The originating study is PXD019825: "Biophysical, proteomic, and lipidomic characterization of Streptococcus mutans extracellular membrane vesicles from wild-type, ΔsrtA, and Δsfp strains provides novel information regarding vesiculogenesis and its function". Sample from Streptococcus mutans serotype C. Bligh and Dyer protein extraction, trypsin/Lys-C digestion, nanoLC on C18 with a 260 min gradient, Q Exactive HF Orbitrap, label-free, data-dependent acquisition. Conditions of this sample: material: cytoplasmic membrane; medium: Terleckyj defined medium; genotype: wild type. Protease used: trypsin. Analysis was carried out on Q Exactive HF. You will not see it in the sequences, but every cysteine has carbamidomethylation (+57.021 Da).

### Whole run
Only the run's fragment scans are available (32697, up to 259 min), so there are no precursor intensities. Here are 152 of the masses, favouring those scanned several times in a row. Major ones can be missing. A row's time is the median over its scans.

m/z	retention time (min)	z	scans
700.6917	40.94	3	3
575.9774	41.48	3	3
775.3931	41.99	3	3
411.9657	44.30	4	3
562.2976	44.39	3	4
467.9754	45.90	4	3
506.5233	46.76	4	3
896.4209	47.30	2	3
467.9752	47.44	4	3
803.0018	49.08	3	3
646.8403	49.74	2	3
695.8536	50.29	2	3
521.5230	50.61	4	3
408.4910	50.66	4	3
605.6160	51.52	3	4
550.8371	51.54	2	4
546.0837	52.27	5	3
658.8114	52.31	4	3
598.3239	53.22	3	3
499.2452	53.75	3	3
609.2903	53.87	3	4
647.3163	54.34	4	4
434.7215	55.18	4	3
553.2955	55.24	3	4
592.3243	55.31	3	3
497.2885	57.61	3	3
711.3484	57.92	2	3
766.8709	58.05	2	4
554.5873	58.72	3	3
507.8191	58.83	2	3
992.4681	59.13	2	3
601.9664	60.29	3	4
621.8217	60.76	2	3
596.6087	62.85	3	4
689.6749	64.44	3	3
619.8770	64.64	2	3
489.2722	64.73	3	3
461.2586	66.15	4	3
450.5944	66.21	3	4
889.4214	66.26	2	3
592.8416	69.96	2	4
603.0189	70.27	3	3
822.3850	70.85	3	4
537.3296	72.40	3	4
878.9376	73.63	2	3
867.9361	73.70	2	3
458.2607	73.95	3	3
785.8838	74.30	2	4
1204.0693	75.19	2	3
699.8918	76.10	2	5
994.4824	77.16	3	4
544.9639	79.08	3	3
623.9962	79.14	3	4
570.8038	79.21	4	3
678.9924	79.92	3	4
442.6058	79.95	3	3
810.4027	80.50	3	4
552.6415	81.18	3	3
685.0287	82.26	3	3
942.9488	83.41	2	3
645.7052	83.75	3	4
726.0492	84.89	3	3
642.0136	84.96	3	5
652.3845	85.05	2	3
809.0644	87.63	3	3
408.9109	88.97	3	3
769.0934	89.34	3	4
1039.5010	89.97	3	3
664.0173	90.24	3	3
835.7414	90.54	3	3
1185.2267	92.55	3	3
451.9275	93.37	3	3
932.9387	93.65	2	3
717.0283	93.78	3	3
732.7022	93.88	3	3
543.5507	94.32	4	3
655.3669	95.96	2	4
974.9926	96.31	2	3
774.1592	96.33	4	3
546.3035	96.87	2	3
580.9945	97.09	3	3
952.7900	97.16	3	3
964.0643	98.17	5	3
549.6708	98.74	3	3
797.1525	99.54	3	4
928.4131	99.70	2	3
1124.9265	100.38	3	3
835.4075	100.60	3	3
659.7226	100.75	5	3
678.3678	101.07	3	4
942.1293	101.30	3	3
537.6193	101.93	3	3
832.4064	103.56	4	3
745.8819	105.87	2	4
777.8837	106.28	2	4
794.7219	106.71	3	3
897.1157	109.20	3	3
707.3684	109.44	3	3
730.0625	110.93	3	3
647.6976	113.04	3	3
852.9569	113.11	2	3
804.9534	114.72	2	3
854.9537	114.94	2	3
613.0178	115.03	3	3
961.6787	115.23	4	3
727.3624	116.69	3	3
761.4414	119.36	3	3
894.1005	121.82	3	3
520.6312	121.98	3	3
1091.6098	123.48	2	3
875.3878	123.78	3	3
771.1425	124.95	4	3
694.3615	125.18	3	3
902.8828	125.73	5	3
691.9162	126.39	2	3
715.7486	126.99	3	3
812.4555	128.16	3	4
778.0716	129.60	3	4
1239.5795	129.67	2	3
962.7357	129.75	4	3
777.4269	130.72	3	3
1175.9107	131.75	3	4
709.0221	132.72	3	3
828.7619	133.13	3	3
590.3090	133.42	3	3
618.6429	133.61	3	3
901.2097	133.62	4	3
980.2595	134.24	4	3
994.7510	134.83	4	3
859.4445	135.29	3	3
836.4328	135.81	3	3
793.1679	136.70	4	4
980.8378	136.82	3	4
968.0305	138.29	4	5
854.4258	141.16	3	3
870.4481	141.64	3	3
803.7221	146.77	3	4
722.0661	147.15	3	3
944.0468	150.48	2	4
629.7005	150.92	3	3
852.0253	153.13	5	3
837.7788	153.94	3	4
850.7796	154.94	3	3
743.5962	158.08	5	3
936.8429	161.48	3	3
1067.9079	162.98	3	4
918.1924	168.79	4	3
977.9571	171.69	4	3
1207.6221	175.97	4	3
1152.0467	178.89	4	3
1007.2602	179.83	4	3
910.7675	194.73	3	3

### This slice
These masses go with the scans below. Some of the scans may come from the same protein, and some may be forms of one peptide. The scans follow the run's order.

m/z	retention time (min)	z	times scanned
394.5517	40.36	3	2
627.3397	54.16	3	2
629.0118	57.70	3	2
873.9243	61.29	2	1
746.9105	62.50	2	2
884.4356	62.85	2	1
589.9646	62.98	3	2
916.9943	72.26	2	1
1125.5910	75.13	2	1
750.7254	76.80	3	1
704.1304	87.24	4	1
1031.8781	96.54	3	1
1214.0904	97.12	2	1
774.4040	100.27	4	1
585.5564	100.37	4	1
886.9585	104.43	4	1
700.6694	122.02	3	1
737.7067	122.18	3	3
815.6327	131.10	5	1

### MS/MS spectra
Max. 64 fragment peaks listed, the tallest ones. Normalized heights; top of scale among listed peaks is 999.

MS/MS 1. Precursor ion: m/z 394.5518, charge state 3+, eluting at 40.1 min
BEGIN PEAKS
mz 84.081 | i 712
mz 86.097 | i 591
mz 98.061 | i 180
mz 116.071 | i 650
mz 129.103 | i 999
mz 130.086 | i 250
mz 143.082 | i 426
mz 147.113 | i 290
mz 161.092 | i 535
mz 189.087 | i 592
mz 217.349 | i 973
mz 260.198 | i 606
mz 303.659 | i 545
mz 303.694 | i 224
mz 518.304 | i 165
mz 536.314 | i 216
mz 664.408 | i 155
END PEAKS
Proposed peptide: STSELKFELK - 99%
Fragment matches:
- y1 +K, 147.113
- y2 +L, 260.198
- y4 +FE, 536.314
- y5 +K, 664.408
- b2 +ST, 189.087
- y1-H2O, 129.103
- y1-NH3, 130.086
- y4-H2O, 518.304
- a2, 161.092
- imm K-NH3, 84.081
- imm L/I, 86.097

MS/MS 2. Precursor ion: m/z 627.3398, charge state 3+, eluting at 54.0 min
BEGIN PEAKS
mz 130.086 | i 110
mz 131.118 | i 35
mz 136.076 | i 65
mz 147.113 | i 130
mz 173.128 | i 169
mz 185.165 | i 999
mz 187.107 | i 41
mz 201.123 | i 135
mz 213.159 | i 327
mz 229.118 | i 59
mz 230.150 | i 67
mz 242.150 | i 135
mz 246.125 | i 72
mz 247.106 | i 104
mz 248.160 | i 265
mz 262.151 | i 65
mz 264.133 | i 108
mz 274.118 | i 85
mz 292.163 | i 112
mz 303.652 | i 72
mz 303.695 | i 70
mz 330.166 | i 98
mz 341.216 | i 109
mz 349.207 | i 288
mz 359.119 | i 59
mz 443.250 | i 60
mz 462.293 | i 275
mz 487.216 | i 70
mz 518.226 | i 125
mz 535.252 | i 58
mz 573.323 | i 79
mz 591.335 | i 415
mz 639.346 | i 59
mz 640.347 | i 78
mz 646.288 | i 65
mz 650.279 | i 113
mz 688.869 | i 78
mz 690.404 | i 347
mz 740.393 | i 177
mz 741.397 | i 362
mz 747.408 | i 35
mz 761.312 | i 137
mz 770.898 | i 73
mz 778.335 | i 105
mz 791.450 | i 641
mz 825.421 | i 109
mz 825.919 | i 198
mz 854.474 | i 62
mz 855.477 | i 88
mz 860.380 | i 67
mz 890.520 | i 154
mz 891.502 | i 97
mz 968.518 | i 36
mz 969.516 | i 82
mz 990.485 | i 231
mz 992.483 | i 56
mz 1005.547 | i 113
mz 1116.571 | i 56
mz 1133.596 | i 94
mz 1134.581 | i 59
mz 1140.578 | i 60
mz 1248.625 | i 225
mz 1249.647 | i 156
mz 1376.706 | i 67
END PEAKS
Proposed peptide: VLQYKDQDVTVELTTK - 99%
Fragment matches:
- y1 +K, 147.113
- y2 +T, 248.160
- y3 +T, 349.207
- y4 +L, 462.293
- y5 +E, 591.335
- y6 +V, 690.404
- y7 +T, 791.450
- y8 +V, 890.520
- y9 +D, 1005.547
- y10 +Q, 1133.596
- y11 +D, 1248.625
- y12++ +K, 688.869
- b2 +VL, 213.159
- b3 +Q, 341.216
- b6 +YKD, 747.408
- b8 +QD, 990.485
- y1-NH3, 130.086
- y2-H2O, 230.150
- y5-H2O, 573.323
- y10-NH3, 1116.571
- y14-H2O++, 825.421
- y14-NH3++, 825.919
- a2, 185.165
- int VT-CO, 173.128
- int VT, 201.123
- int VE, 229.118
- int LQ, 242.150
- int YK, 292.163
- int TVE, 330.166
- int DQD, 359.119
- int TVEL, 443.250
- int KDQD, 487.216
- int QYKD, 535.252
- imm Y, 136.076

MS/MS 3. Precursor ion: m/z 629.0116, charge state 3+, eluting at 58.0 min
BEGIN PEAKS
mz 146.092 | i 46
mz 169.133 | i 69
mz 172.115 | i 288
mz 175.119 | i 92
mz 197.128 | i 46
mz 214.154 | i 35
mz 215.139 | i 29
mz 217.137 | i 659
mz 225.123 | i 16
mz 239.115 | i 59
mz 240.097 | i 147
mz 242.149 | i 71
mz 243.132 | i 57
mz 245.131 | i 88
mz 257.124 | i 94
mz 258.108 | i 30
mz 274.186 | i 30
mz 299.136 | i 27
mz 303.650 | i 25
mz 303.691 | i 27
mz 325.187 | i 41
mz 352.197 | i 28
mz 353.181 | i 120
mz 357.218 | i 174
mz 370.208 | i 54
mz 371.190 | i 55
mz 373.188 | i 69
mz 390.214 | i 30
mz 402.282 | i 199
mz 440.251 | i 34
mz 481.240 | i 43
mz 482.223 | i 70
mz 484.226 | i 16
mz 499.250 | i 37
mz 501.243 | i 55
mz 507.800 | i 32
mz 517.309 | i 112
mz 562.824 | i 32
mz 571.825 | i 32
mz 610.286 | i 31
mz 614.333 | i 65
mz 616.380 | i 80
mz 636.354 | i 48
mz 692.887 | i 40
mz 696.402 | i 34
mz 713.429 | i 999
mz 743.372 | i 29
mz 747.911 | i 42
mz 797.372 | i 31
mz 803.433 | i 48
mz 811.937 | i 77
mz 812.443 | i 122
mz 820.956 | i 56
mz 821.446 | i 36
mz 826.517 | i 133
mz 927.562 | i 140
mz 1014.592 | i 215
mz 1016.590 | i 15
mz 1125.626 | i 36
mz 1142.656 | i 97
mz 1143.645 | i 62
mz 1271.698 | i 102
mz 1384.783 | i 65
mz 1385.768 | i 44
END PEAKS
Proposed peptide: MIQQLEQSTLPVDKVR - 99%
Fragment matches:
- y1 +R, 175.119
- y2 +V, 274.186
- y3 +K, 402.282
- y4 +D, 517.309
- y5 +V, 616.380
- y6 +P, 713.429
- y6++, 357.218
- y7 +L, 826.517
- y8 +T, 927.562
- y9 +S, 1014.592
- y9++, 507.800
- y10 +Q, 1142.656
- y10++, 571.825
- y11 +E, 1271.698
- y11++, 636.354
- y12 +L, 1384.783
- y12++, 692.887
- y14++ +QQ, 820.956
- b2 +MI, 245.131
- b3 +Q, 373.188
- b4 +Q, 501.243
- b5 +L, 614.333
- b6 +E, 743.372
- y6-NH3, 696.402
- y10-NH3, 1125.626
- y10-H2O++, 562.824
- y13-H2O++, 747.911
- y14-H2O++, 811.937
- y14-NH3++, 812.443
- b4-NH3, 484.226
- a2, 217.137
- int PV-CO, 169.133
- int PV, 197.128
- int IQ-CO, 214.154
- int TL, 215.139
- int LE-H2O, 225.123
- int EQ-H2O, 240.097
- int IQ, 242.149
- int LE, 243.132
- int QQ, 257.124
- int EQ, 258.108
- int QLE-H2O, 353.181
- int IQQ, 370.208
- int QLE, 371.190
- int PVDK, 440.251
- int QQLE, 499.250

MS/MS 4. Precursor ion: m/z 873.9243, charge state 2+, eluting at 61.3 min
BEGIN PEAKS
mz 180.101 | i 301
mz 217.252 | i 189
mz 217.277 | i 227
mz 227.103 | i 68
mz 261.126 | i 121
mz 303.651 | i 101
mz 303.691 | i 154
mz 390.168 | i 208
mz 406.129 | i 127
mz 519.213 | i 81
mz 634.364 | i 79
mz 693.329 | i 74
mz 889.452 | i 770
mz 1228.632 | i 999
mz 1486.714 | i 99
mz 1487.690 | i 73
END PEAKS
Proposed peptide: IM[Oxidation]EEPELPVSATCVR - 90%
Fragment matches:
- y6, 693.329
- y8 +PV, 889.452
- y11 +PEL, 1228.632
- y13 +EE, 1486.714
- b2 +IM[Oxidation], 261.126
- b3 +E, 390.168
- b4 +E, 519.213
- int EP, 227.103
- int M[Oxidation]EE, 406.129

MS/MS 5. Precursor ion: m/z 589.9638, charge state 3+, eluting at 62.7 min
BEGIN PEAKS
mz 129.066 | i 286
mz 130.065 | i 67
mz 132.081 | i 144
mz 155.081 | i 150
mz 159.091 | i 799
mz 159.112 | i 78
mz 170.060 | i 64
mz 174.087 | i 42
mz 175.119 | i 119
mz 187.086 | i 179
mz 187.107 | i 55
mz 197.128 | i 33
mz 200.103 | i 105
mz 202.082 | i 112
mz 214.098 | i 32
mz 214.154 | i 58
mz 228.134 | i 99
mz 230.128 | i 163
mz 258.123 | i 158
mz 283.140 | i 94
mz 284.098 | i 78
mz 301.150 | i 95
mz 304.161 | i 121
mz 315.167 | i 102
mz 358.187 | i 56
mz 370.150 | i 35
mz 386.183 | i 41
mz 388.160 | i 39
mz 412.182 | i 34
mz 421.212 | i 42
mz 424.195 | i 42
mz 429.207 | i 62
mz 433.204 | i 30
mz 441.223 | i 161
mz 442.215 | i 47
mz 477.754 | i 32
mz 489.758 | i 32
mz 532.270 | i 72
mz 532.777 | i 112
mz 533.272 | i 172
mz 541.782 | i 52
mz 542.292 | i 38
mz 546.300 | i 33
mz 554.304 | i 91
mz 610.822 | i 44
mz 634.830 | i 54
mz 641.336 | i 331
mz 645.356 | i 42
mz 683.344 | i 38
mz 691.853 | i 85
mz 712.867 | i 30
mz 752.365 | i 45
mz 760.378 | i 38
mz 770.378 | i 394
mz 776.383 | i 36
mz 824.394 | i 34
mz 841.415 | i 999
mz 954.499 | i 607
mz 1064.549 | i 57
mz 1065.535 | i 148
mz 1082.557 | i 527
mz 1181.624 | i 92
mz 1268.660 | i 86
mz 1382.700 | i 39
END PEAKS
Proposed peptide: GAAWNSVQIAESLHER - 99%
Fragment matches:
- y1 +R, 175.119
- y2 +E, 304.161
- y3 +H, 441.223
- y4 +L, 554.304
- y5 +S, 641.336
- y6 +E, 770.378
- y7 +A, 841.415
- y7++, 421.212
- y8 +I, 954.499
- y8++, 477.754
- y9 +Q, 1082.557
- y9++, 541.782
- y10 +V, 1181.624
- y11 +S, 1268.660
- y11++, 634.830
- y12 +N, 1382.700
- y12++, 691.853
- b2 +GA, 129.066
- b3 +A, 200.103
- b4 +W, 386.183
- y3-NH3, 424.195
- y6-H2O, 752.365
- y7-NH3, 824.394
- y9-H2O, 1064.549
- y9-NH3, 1065.535
- y9-H2O++, 532.777
- y9-NH3++, 533.272
- y12-NH3++, 683.344
- y13-NH3++, 776.383
- a4, 358.187
- int SV-CO, 159.112
- int NS-CO, 174.087
- int SV, 187.107
- int NS, 202.082
- int VQ, 228.134
- int AW-CO, 230.128
- int AW, 258.123
- int NSV-H2O, 283.140
- int NSV, 301.150
- int SVQ, 315.167
- int WNS-H2O, 370.150
- int WNS, 388.160
- int NSVQ, 429.207
- imm W, 159.091

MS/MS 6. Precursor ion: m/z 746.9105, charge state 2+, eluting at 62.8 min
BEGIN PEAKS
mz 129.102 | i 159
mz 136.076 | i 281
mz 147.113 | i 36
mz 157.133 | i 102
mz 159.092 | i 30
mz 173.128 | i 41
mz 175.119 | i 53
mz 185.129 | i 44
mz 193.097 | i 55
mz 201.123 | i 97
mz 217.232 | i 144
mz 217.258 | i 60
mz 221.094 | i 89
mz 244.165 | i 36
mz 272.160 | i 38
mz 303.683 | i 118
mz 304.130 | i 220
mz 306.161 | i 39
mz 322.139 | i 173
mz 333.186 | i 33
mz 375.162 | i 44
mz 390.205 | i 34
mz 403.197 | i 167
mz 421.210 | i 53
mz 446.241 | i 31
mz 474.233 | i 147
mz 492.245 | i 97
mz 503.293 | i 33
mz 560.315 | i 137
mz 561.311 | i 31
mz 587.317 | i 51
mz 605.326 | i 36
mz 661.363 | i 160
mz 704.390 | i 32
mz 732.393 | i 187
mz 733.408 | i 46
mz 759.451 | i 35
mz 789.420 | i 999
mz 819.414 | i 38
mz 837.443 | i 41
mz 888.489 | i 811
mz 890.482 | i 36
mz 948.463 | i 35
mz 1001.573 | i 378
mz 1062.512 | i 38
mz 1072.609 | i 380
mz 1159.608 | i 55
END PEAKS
Proposed peptide: GYTVAIVGATGAVGTR - 99%
Fragment matches:
- y1 +R, 175.119
- y3 +GT, 333.186
- y5 +AV, 503.293
- y6 +G, 560.315
- y7 +T, 661.363
- y8 +A, 732.393
- y9 +G, 789.420
- y10 +V, 888.489
- y11 +I, 1001.573
- y12 +A, 1072.609
- b2 +GY, 221.094
- b3 +T, 322.139
- b4 +V, 421.210
- b5 +A, 492.245
- b6 +I, 605.326
- b7 +V, 704.390
- b3-H2O, 304.130
- b4-H2O, 403.197
- b5-H2O, 474.233
- b6-H2O, 587.317
- a2, 193.097
- int AI-CO, 157.133
- int TV-CO, 173.128
- int AI, 185.129
- int TV, 201.123
- int TVA, 272.160
- imm Y, 136.076

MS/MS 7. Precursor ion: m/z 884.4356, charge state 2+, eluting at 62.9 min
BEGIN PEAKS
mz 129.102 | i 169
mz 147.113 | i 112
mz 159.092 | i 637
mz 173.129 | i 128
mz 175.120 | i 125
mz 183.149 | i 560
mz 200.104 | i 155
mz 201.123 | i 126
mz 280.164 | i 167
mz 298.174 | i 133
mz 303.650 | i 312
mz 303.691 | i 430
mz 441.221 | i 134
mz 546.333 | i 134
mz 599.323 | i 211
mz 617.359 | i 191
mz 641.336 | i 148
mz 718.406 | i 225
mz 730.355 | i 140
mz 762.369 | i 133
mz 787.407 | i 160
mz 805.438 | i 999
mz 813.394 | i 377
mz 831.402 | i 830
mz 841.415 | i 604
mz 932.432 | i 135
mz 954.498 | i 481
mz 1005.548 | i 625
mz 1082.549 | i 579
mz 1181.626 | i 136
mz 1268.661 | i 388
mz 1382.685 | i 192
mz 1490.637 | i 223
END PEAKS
The same neutral mass as scan 5, in a different charge state and at about the same time. The peaks in common include that scan's y3, y5, y7, y8, y9, y10, y11 and y12.
Proposed peptide: GAAWNSVQIAESLHER - 90%
Fragment matches:
- y1 +R, 175.120
- y3 +HE, 441.221
- y5 +SL, 641.336
- y7 +AE, 841.415
- y8 +I, 954.498
- y9 +Q, 1082.549
- y10 +V, 1181.626
- y11 +S, 1268.661
- y12 +N, 1382.685
- b3 +GAA, 200.104
- imm W, 159.092

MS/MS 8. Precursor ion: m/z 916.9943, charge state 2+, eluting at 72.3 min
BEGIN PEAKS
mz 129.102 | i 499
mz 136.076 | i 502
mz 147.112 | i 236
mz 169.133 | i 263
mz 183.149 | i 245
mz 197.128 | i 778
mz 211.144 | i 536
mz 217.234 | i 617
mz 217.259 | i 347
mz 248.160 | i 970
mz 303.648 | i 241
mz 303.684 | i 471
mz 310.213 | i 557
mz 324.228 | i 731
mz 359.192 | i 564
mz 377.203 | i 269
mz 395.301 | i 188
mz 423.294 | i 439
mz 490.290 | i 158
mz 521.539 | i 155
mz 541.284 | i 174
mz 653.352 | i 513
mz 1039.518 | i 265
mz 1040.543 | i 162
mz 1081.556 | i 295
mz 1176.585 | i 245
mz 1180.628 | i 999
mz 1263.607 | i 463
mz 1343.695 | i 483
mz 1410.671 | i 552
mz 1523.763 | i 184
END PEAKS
Proposed peptide: VPILFSHSEAVYIETK - 99%
Fragment matches:
- y1 +K, 147.112
- y2 +T, 248.160
- y3 +E, 377.203
- y4 +I, 490.290
- y5 +Y, 653.352
- y9, 1039.518
- y10 +H, 1176.585
- y11 +S, 1263.607
- y12 +F, 1410.671
- y13 +L, 1523.763
- b2 +VP, 197.128
- b3 +I, 310.213
- b4 +L, 423.294
- b10, 1081.556
- b10++, 541.284
- b11 +V, 1180.628
- b12 +Y, 1343.695
- y1-H2O, 129.102
- y3-H2O, 359.192
- a2, 169.133
- a4, 395.301
- int PI-CO, 183.149
- int PI, 211.144
- int PIL, 324.228
- imm Y, 136.076

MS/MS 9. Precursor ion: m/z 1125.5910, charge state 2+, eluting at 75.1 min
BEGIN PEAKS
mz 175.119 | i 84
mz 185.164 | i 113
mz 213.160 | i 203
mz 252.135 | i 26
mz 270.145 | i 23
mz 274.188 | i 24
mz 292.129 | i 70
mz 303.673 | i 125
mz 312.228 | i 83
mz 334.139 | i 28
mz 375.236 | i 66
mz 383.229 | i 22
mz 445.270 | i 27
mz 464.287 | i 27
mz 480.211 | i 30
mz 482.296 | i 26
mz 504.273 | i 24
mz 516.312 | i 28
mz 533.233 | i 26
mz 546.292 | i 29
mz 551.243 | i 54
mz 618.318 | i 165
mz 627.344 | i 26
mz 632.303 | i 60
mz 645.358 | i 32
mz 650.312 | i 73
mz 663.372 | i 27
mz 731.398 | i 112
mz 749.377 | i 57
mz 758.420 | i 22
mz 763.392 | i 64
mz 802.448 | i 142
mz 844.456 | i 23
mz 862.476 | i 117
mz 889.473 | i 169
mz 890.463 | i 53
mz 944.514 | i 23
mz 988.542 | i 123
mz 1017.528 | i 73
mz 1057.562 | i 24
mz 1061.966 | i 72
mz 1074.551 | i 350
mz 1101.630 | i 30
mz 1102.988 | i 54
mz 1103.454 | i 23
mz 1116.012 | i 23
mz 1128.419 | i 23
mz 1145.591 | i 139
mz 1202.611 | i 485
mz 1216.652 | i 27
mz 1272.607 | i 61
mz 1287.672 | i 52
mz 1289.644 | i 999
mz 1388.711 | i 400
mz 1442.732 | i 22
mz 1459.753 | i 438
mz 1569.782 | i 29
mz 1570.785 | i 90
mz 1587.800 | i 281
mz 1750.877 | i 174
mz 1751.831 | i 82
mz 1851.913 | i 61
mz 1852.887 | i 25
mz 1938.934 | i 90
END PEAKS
Proposed peptide: VIVSTYQAVSGAGQSAINETVR - 99%
Fragment matches:
- y1 +R, 175.119
- y2 +V, 274.188
- y3 +T, 375.236
- y4 +E, 504.273
- y5 +N, 618.318
- y6 +I, 731.398
- y7 +A, 802.448
- y8 +S, 889.473
- y9 +Q, 1017.528
- y10 +G, 1074.551
- y11 +A, 1145.591
- y12 +G, 1202.611
- y13 +S, 1289.644
- y14 +V, 1388.711
- y15 +A, 1459.753
- y16 +Q, 1587.800
- y17 +Y, 1750.877
- y18 +T, 1851.913
- y19 +S, 1938.934
- b2 +VI, 213.160
- b3 +V, 312.228
- b6 +STY, 663.372
- b8 +QA, 862.476
- y13-NH3, 1272.607
- y15-NH3, 1442.732
- y16-H2O, 1569.782
- y16-NH3, 1570.785
- b5-H2O, 482.296
- b6-H2O, 645.358
- b8-H2O, 844.456
- b9-NH3, 944.514
- a2, 185.164
- int YQ, 292.129
- int STYQ, 480.211

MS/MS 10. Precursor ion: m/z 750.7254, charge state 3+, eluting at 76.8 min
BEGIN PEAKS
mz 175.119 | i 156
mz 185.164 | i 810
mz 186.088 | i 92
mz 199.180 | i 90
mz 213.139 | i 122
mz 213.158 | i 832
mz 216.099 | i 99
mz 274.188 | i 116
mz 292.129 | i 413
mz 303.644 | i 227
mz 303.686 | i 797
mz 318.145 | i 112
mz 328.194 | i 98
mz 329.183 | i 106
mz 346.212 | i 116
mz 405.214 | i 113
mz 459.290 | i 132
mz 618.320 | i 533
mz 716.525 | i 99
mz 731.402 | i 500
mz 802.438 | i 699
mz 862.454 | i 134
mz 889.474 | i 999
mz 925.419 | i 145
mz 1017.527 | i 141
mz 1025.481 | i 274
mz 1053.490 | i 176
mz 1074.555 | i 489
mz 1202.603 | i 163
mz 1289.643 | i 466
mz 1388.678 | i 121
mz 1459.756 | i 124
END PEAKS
Same neutral mass as scan 9, in a different charge state, but 2 min later. Shared peaks include that scan's y6, y7, y8, y9, y10, y12, y13 and y15.
Proposed peptide: VIVSTYQAVSGAGQSAINETVR - 99%
Fragment matches:
- y1 +R, 175.119
- y2 +V, 274.188
- y5 +NET, 618.320
- y6 +I, 731.402
- y7 +A, 802.438
- y8 +S, 889.474
- y9 +Q, 1017.527
- y10 +G, 1074.555
- y12 +GA, 1202.603
- y13 +S, 1289.643
- y15 +AV, 1459.756
- b2 +VI, 213.158
- b8, 862.454
- a2, 185.164
- int GQ, 186.088
- int QS, 216.099
- int YQ, 292.129

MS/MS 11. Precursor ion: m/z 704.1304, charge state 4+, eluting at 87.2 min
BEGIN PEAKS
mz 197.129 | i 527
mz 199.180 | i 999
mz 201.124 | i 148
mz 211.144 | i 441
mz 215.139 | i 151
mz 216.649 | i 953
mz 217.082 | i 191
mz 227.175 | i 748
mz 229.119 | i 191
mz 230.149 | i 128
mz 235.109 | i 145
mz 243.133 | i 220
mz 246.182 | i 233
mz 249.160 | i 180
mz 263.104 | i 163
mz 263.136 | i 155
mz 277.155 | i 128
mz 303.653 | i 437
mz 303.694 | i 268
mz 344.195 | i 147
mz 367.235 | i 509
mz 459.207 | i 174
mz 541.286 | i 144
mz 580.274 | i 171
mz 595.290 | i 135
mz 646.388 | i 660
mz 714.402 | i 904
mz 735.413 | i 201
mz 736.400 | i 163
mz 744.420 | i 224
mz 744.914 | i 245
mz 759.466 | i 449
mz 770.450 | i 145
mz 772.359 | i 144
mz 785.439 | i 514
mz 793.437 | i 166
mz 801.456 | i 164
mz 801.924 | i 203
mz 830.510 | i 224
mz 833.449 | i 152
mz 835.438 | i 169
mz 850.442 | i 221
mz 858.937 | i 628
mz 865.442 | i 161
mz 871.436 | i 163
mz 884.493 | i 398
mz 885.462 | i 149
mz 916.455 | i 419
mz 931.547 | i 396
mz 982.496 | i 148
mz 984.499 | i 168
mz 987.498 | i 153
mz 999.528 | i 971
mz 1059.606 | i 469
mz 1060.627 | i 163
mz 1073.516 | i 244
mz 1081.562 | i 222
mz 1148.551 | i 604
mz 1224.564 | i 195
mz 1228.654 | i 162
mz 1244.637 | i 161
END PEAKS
Relative to scan 8, this peptide measures about 980.52 Da heavier. Recurring here: scan 8's b2, b10 and b10++. Shifted by that mass: that scan's y2 to 1228.654 (y11 here).
Proposed peptide: VPILFSHSEAVYIETKDVAPIEEVK - 90%
Fragment matches:
- y2 +VK, 246.182
- y6, 714.402
- y7 +A, 785.439
- y8 +V, 884.493
- y9 +D, 999.528
- y11 +TK, 1228.654
- y22+++, 835.438
- b2 +VP, 197.129
- b10, 1081.562
- b10++, 541.286
- y9-NH3, 982.496

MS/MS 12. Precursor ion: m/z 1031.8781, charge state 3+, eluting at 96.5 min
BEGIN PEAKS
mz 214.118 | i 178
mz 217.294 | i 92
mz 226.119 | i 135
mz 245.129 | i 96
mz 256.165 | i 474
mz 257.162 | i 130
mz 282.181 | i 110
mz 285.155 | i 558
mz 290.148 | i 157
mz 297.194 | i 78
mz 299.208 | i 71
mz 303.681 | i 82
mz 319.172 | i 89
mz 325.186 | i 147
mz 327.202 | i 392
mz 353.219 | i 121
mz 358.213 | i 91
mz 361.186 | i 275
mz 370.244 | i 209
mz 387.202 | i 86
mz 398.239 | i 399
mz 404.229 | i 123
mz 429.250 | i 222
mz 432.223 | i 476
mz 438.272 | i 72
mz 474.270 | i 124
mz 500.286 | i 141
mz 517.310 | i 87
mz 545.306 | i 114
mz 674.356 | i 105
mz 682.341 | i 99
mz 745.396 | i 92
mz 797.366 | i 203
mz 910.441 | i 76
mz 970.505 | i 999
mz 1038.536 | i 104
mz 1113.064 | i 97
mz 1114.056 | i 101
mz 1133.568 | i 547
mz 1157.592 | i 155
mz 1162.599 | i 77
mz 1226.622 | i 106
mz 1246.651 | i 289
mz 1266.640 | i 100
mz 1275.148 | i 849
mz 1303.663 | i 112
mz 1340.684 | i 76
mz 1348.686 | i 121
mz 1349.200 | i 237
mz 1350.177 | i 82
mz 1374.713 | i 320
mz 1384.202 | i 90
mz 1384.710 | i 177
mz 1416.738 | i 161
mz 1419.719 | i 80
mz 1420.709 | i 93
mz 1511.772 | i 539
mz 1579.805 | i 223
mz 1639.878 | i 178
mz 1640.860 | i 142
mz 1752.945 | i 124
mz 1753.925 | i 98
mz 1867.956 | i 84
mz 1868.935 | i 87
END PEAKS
Proposed peptide: AAIAAFPGAVLEDDIKHQIYPQAANAVGSR - 99%
Fragment matches:
- y3 +GSR, 319.172
- y7, 674.356
- y8 +A, 745.396
- y10 +PQ, 970.505
- y11 +Y, 1133.568
- y12 +I, 1246.651
- y13 +Q, 1374.713
- y14 +H, 1511.772
- y15 +K, 1639.878
- y16 +I, 1752.945
- y17 +D, 1867.956
- y20++ +LED, 1113.064
- y21++ +V, 1162.599
- y24++ +PGA, 1275.148
- y25++ +F, 1348.686
- y26++ +A, 1384.202
- y27++ +A, 1419.719
- b3 +AAI, 256.165
- b4 +A, 327.202
- b5 +A, 398.239
- b6 +F, 545.306
- b13, 1226.622
- b28++, 1416.738
- y2-NH3, 245.129
- y24-NH3++, 1266.640
- a4, 299.208
- a5, 370.244
- a6, 517.310
- int PQ, 226.119
- int NAV, 285.155
- int AAF, 290.148
- int PGAV, 325.186
- int AAFP, 387.202
- int PGAVL, 438.272
- y26++ M+1, 1384.710

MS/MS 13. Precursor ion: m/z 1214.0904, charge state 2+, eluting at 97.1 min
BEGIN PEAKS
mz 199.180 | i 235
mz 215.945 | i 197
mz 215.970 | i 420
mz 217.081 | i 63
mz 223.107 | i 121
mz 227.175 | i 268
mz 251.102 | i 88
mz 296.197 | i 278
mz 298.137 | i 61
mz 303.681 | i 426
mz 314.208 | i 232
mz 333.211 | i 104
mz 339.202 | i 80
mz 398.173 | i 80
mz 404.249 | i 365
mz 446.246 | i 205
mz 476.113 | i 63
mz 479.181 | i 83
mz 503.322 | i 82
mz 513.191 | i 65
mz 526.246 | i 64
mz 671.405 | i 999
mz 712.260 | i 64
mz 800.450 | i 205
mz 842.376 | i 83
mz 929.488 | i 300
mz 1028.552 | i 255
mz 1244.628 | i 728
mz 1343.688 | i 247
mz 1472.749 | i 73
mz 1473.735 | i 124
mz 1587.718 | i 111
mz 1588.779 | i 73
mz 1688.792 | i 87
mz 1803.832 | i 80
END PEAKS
Proposed peptide: IISYFDTDEVSEVEEPAVASVK - 99%
Fragment matches:
- y3 +SVK, 333.211
- y4 +A, 404.249
- y5 +V, 503.322
- y7 +PA, 671.405
- y8 +E, 800.450
- y9 +E, 929.488
- y10 +V, 1028.552
- y12 +SE, 1244.628
- y13 +V, 1343.688
- y14 +E, 1472.749
- y16 +TD, 1688.792
- y17 +D, 1803.832
- b2 +II, 227.175
- b3 +S, 314.208
- b3-H2O, 296.197
- a2, 199.180
- int DT, 217.081
- int SY-CO, 223.107
- int SY, 251.102
- int EPA, 298.137
- int PAVA, 339.202
- int SYFD, 513.191

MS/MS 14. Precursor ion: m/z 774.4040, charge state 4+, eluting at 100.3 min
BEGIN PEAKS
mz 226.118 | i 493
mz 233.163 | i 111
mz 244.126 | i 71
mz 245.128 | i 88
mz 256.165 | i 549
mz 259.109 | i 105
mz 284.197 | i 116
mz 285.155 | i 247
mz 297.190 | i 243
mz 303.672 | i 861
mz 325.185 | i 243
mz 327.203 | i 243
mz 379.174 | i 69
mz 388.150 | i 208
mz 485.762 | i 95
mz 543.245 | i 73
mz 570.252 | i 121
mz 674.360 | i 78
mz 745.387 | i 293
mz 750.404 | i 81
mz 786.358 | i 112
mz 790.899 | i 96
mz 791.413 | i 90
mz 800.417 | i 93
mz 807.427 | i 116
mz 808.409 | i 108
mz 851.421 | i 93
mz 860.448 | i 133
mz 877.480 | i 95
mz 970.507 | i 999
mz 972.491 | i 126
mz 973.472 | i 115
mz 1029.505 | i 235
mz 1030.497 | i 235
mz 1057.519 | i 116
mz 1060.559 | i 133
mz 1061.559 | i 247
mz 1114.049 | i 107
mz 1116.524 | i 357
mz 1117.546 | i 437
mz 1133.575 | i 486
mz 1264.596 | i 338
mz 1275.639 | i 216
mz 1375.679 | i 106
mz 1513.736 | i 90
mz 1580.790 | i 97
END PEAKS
Relative to scan 12, the neutral mass is about 0.97 Da heavier. Shared peaks include scan 12's b3, b4, y7, y8, y10 and y11. Moved by the same mass, divided by the ion's charge: scan 12's y13 to 1375.679, y24++ to 1275.639.
Proposed peptide: AAIAAFPGAVLEDDIKHQ[Deamidated]IYPQAANAVGSR - 75%; or AAIAAFPGAVLEDDIKHQIYPQAANAVGSR selected as M+1 - 10%
Fragment matches for the leading candidate:
- y7, 674.360
- y8 +A, 745.387
- y10 +PQ, 970.507
- y10++, 485.762
- y11 +Y, 1133.575
- y13 +Q[Deamidated]I, 1375.679
- y16++ +IKH, 877.480
- y24++, 1275.639
- b3 +AAI, 256.165
- b4 +A, 327.203
- b17++, 860.448
- y2-NH3, 245.128
- y11-NH3, 1116.524
- int PGA, 226.118
- int AVL, 284.197
- int NAV, 285.155
- int PGAV, 325.185

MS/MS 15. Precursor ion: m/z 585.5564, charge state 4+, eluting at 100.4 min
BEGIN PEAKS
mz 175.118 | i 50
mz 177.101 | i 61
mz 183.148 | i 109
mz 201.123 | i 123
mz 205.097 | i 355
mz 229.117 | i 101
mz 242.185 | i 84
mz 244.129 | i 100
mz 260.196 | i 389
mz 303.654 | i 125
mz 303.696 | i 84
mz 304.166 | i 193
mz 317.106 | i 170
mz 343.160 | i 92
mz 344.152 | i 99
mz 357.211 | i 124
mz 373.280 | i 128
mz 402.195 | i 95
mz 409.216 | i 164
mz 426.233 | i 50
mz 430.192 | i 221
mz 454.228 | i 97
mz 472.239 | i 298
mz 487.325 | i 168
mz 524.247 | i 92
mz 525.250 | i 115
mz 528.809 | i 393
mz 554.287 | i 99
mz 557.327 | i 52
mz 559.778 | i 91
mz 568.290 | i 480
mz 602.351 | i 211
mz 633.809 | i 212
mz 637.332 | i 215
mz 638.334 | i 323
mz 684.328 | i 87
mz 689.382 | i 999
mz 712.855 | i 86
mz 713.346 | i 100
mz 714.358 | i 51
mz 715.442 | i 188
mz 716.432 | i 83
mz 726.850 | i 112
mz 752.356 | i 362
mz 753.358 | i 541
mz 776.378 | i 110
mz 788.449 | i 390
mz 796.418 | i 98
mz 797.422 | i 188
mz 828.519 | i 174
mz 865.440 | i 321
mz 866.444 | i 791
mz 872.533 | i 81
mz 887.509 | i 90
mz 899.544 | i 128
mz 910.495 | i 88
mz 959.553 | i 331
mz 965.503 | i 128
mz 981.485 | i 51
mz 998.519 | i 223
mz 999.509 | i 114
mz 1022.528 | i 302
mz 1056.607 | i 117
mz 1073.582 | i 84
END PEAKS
Proposed peptide: KDLDIENGIHMWVVSDNLLK - 99%
Fragment matches:
- y2 +LK, 260.196
- y3 +L, 373.280
- y4 +N, 487.325
- y5 +D, 602.351
- y6 +S, 689.382
- y7 +V, 788.449
- y8 +V, 887.509
- b2 +KD, 244.129
- b3 +L, 357.211
- b4 +D, 472.239
- b6 +IE, 714.358
- b9 +NGI, 998.519
- b10++ +H, 568.290
- b11++ +M, 633.809
- b12++ +W, 726.850
- b13++ +V, 776.378
- y2-H2O, 242.185
- b4-H2O, 454.228
- b9-NH3, 981.485
- b10-NH3++, 559.778
- int SDN, 317.106
- int DNL, 343.160
- int SDNL, 430.192

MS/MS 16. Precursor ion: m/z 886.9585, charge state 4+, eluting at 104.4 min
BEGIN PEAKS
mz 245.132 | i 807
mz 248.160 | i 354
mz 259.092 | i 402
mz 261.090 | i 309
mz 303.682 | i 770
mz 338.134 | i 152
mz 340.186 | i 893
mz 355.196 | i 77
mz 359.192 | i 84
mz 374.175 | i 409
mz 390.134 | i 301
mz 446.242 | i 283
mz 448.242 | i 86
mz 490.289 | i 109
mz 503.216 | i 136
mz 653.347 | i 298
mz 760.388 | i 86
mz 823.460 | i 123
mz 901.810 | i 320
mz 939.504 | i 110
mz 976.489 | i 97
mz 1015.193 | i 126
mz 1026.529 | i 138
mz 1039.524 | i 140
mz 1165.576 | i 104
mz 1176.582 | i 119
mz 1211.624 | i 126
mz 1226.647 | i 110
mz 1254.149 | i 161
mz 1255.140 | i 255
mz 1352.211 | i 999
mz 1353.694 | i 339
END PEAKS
Compared with scan 8, this peptide measures about 1711.83 Da heavier. Recurring here: that scan's y2, y4, y5, y9 and y10.
Proposed peptide: IMEEPELPVSATCVRVPILFSHSEAVYIETK - 90%
Fragment matches:
- y2 +TK, 248.160
- y4 +IE, 490.289
- y5 +Y, 653.347
- y7 +AV, 823.460
- y9 +SE, 1039.524
- y10 +H, 1176.582
- y22++, 1254.149
- y24++ +PV, 1352.211
- y24+++, 901.810
- y25+++ +L, 939.504
- b2 +IM, 245.132
- b3 +E, 374.175
- b4 +E, 503.216
- y3-H2O, 359.192
- int EE, 259.092
- int ME, 261.090
- int PEL, 340.186
- int PVSA, 355.196
- int MEE, 390.134

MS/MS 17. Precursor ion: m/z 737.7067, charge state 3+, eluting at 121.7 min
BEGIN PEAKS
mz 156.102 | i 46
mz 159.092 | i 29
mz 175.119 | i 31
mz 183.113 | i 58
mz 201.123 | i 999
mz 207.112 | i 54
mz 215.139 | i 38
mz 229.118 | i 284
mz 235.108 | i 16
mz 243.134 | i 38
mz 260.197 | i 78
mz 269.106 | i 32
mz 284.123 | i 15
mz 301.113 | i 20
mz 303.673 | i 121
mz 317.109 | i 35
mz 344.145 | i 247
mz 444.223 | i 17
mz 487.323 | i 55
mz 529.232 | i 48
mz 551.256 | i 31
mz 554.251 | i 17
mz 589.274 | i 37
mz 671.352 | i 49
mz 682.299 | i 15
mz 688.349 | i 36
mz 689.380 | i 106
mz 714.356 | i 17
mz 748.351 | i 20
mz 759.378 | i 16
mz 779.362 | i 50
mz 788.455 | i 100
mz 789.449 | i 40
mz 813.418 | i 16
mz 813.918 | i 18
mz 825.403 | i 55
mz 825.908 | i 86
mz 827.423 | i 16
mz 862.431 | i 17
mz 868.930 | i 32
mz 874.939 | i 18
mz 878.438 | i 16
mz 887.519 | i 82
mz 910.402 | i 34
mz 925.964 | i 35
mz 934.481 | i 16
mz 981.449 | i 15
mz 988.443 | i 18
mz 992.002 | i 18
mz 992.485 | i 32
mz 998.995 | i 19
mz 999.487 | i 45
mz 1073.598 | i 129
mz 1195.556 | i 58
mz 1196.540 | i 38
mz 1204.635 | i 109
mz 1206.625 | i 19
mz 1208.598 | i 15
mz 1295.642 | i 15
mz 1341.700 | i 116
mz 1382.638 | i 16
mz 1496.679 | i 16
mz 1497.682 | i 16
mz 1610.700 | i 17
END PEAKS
Against scan 15, the neutral mass is about 128.10 Da lighter. Recurring here: that scan's y2, y4, y6, y7 and y8. Moved by the same mass: scan 15's b3 to 229.118 (b2 here), b4 to 344.145 (b3 here).
Proposed peptide: DLDIENGIHMWVVSDNLLK - 99%
Fragment matches:
- y2 +LK, 260.197
- y4 +NL, 487.323
- y6 +SD, 689.380
- y7 +V, 788.455
- y8 +V, 887.519
- y9 +W, 1073.598
- y10 +M, 1204.635
- y11 +H, 1341.700
- y11++, 671.352
- y16++, 934.481
- y17++ +D, 992.002
- b2 +DL, 229.118
- b3 +D, 344.145
- b6-H2O, 682.299
- a2, 201.123
- int IE-CO, 215.139
- int IE, 243.134
- int HM, 269.106
- int ENG, 301.113
- int SDN, 317.109
- int HMWV, 554.251
- imm W, 159.092

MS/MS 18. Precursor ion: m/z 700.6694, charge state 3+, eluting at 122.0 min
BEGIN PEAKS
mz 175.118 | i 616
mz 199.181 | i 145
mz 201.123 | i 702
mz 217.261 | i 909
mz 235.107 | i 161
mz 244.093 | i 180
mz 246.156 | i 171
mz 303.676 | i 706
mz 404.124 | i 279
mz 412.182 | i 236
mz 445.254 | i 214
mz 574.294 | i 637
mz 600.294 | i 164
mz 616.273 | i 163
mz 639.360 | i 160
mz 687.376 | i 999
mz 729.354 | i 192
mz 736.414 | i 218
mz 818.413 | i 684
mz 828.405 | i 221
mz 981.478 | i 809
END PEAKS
Proposed peptide: NECVLIDFQYMLEAQAR - 99%
Fragment matches:
- y1 +R, 175.118
- y2 +A, 246.156
- y4 +AQ, 445.254
- y5 +E, 574.294
- y6 +L, 687.376
- y7 +M, 818.413
- y8 +Y, 981.478
- b2 +NE, 244.093
- b3 +C, 404.124
- b5 +VL, 616.273
- b6 +I, 729.354

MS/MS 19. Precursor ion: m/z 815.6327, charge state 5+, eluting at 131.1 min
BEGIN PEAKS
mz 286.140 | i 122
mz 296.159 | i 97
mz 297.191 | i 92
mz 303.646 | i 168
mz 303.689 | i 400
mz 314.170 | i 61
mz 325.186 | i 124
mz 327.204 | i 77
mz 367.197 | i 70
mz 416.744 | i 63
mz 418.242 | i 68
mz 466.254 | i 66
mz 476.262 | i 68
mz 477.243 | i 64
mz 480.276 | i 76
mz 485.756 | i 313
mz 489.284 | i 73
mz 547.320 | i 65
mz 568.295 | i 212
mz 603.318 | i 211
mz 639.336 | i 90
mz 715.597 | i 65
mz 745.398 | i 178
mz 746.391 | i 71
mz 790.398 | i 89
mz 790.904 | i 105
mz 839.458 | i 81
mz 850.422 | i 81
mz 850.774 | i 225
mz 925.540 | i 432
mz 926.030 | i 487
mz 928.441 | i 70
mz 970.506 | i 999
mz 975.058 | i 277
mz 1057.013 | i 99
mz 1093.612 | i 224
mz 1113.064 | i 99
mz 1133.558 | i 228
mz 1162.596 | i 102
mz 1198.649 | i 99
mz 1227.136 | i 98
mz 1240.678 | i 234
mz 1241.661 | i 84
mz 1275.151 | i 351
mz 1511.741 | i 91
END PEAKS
Relative to scan 12, the neutral mass is about 980.51 Da heavier. The peaks in common include that scan's y8, y10, y11, y20++, y21++ and y24++.
Proposed peptide: DVAPIEEVKAAIAAFPGAVLEDDIKHQIYPQAANAVGSR - 90%
Fragment matches:
- y4, 418.242
- y5 +A, 489.284
- y6 +N, 603.318
- y8 +AA, 745.398
- y10 +PQ, 970.506
- y10++, 485.756
- y11 +Y, 1133.558
- y20++, 1113.064
- y21++ +V, 1162.596
- y24++ +PGA, 1275.151
- b3 +DVA, 286.140
- y10-NH3++, 477.243
- int PGAV, 325.186
- int AAIA, 327.204
- int PIEEV, 568.295

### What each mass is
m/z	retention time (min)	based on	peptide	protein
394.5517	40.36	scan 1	STSELKFELK	asd
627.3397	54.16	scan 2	VLQYKDQDVTVELTTK	asd
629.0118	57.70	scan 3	MIQQLEQSTLPVDKVR	asd
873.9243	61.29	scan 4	IM[Oxidation]EEPELPVSATCVR	asd
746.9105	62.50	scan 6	GYTVAIVGATGAVGTR	asd
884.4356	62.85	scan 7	GAAWNSVQIAESLHER	asd
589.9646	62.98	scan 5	GAAWNSVQIAESLHER	asd
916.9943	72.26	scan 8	VPILFSHSEAVYIETK	asd
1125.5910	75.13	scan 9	VIVSTYQAVSGAGQSAINETVR	asd
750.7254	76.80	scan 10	VIVSTYQAVSGAGQSAINETVR	asd
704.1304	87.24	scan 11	VPILFSHSEAVYIETKDVAPIEEVK	asd
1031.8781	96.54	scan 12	AAIAAFPGAVLEDDIKHQIYPQAANAVGSR	asd
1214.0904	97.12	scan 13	IISYFDTDEVSEVEEPAVASVK	sepF
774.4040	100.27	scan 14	AAIAAFPGAVLEDDIKHQ[Deamidated]IYPQAANAVGSR (uncertain)	asd, if the peptide is right
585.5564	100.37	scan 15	KDLDIENGIHMWVVSDNLLK	asd
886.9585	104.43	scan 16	IMEEPELPVSATCVRVPILFSHSEAVYIETK	asd
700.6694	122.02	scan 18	NECVLIDFQYMLEAQAR	sepF
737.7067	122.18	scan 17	DLDIENGIHMWVVSDNLLK	asd
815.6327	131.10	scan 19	DVAPIEEVKAAIAAFPGAVLEDDIKHQIYPQAANAVGSR	asd

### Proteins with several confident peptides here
- Scans 1, 2, 3, 4, 5, 6, 7, 8, 9, 10, 11, 12, 15, 16, 17 and 19: 14 peptides of Aspartate-semialdehyde dehydrogenase (asd, P10539). These scans cover residues 2-33, 44-59, 149-170, 231-300, 309-344 and 349-358 of its 358 residues. Scan 14 may belong here too.
- Scans 13 and 18: 2 peptides of Cell division protein SepF (sepF, Q8DVD7). These scans cover residues 10-31 and 118-134 of its 191 residues.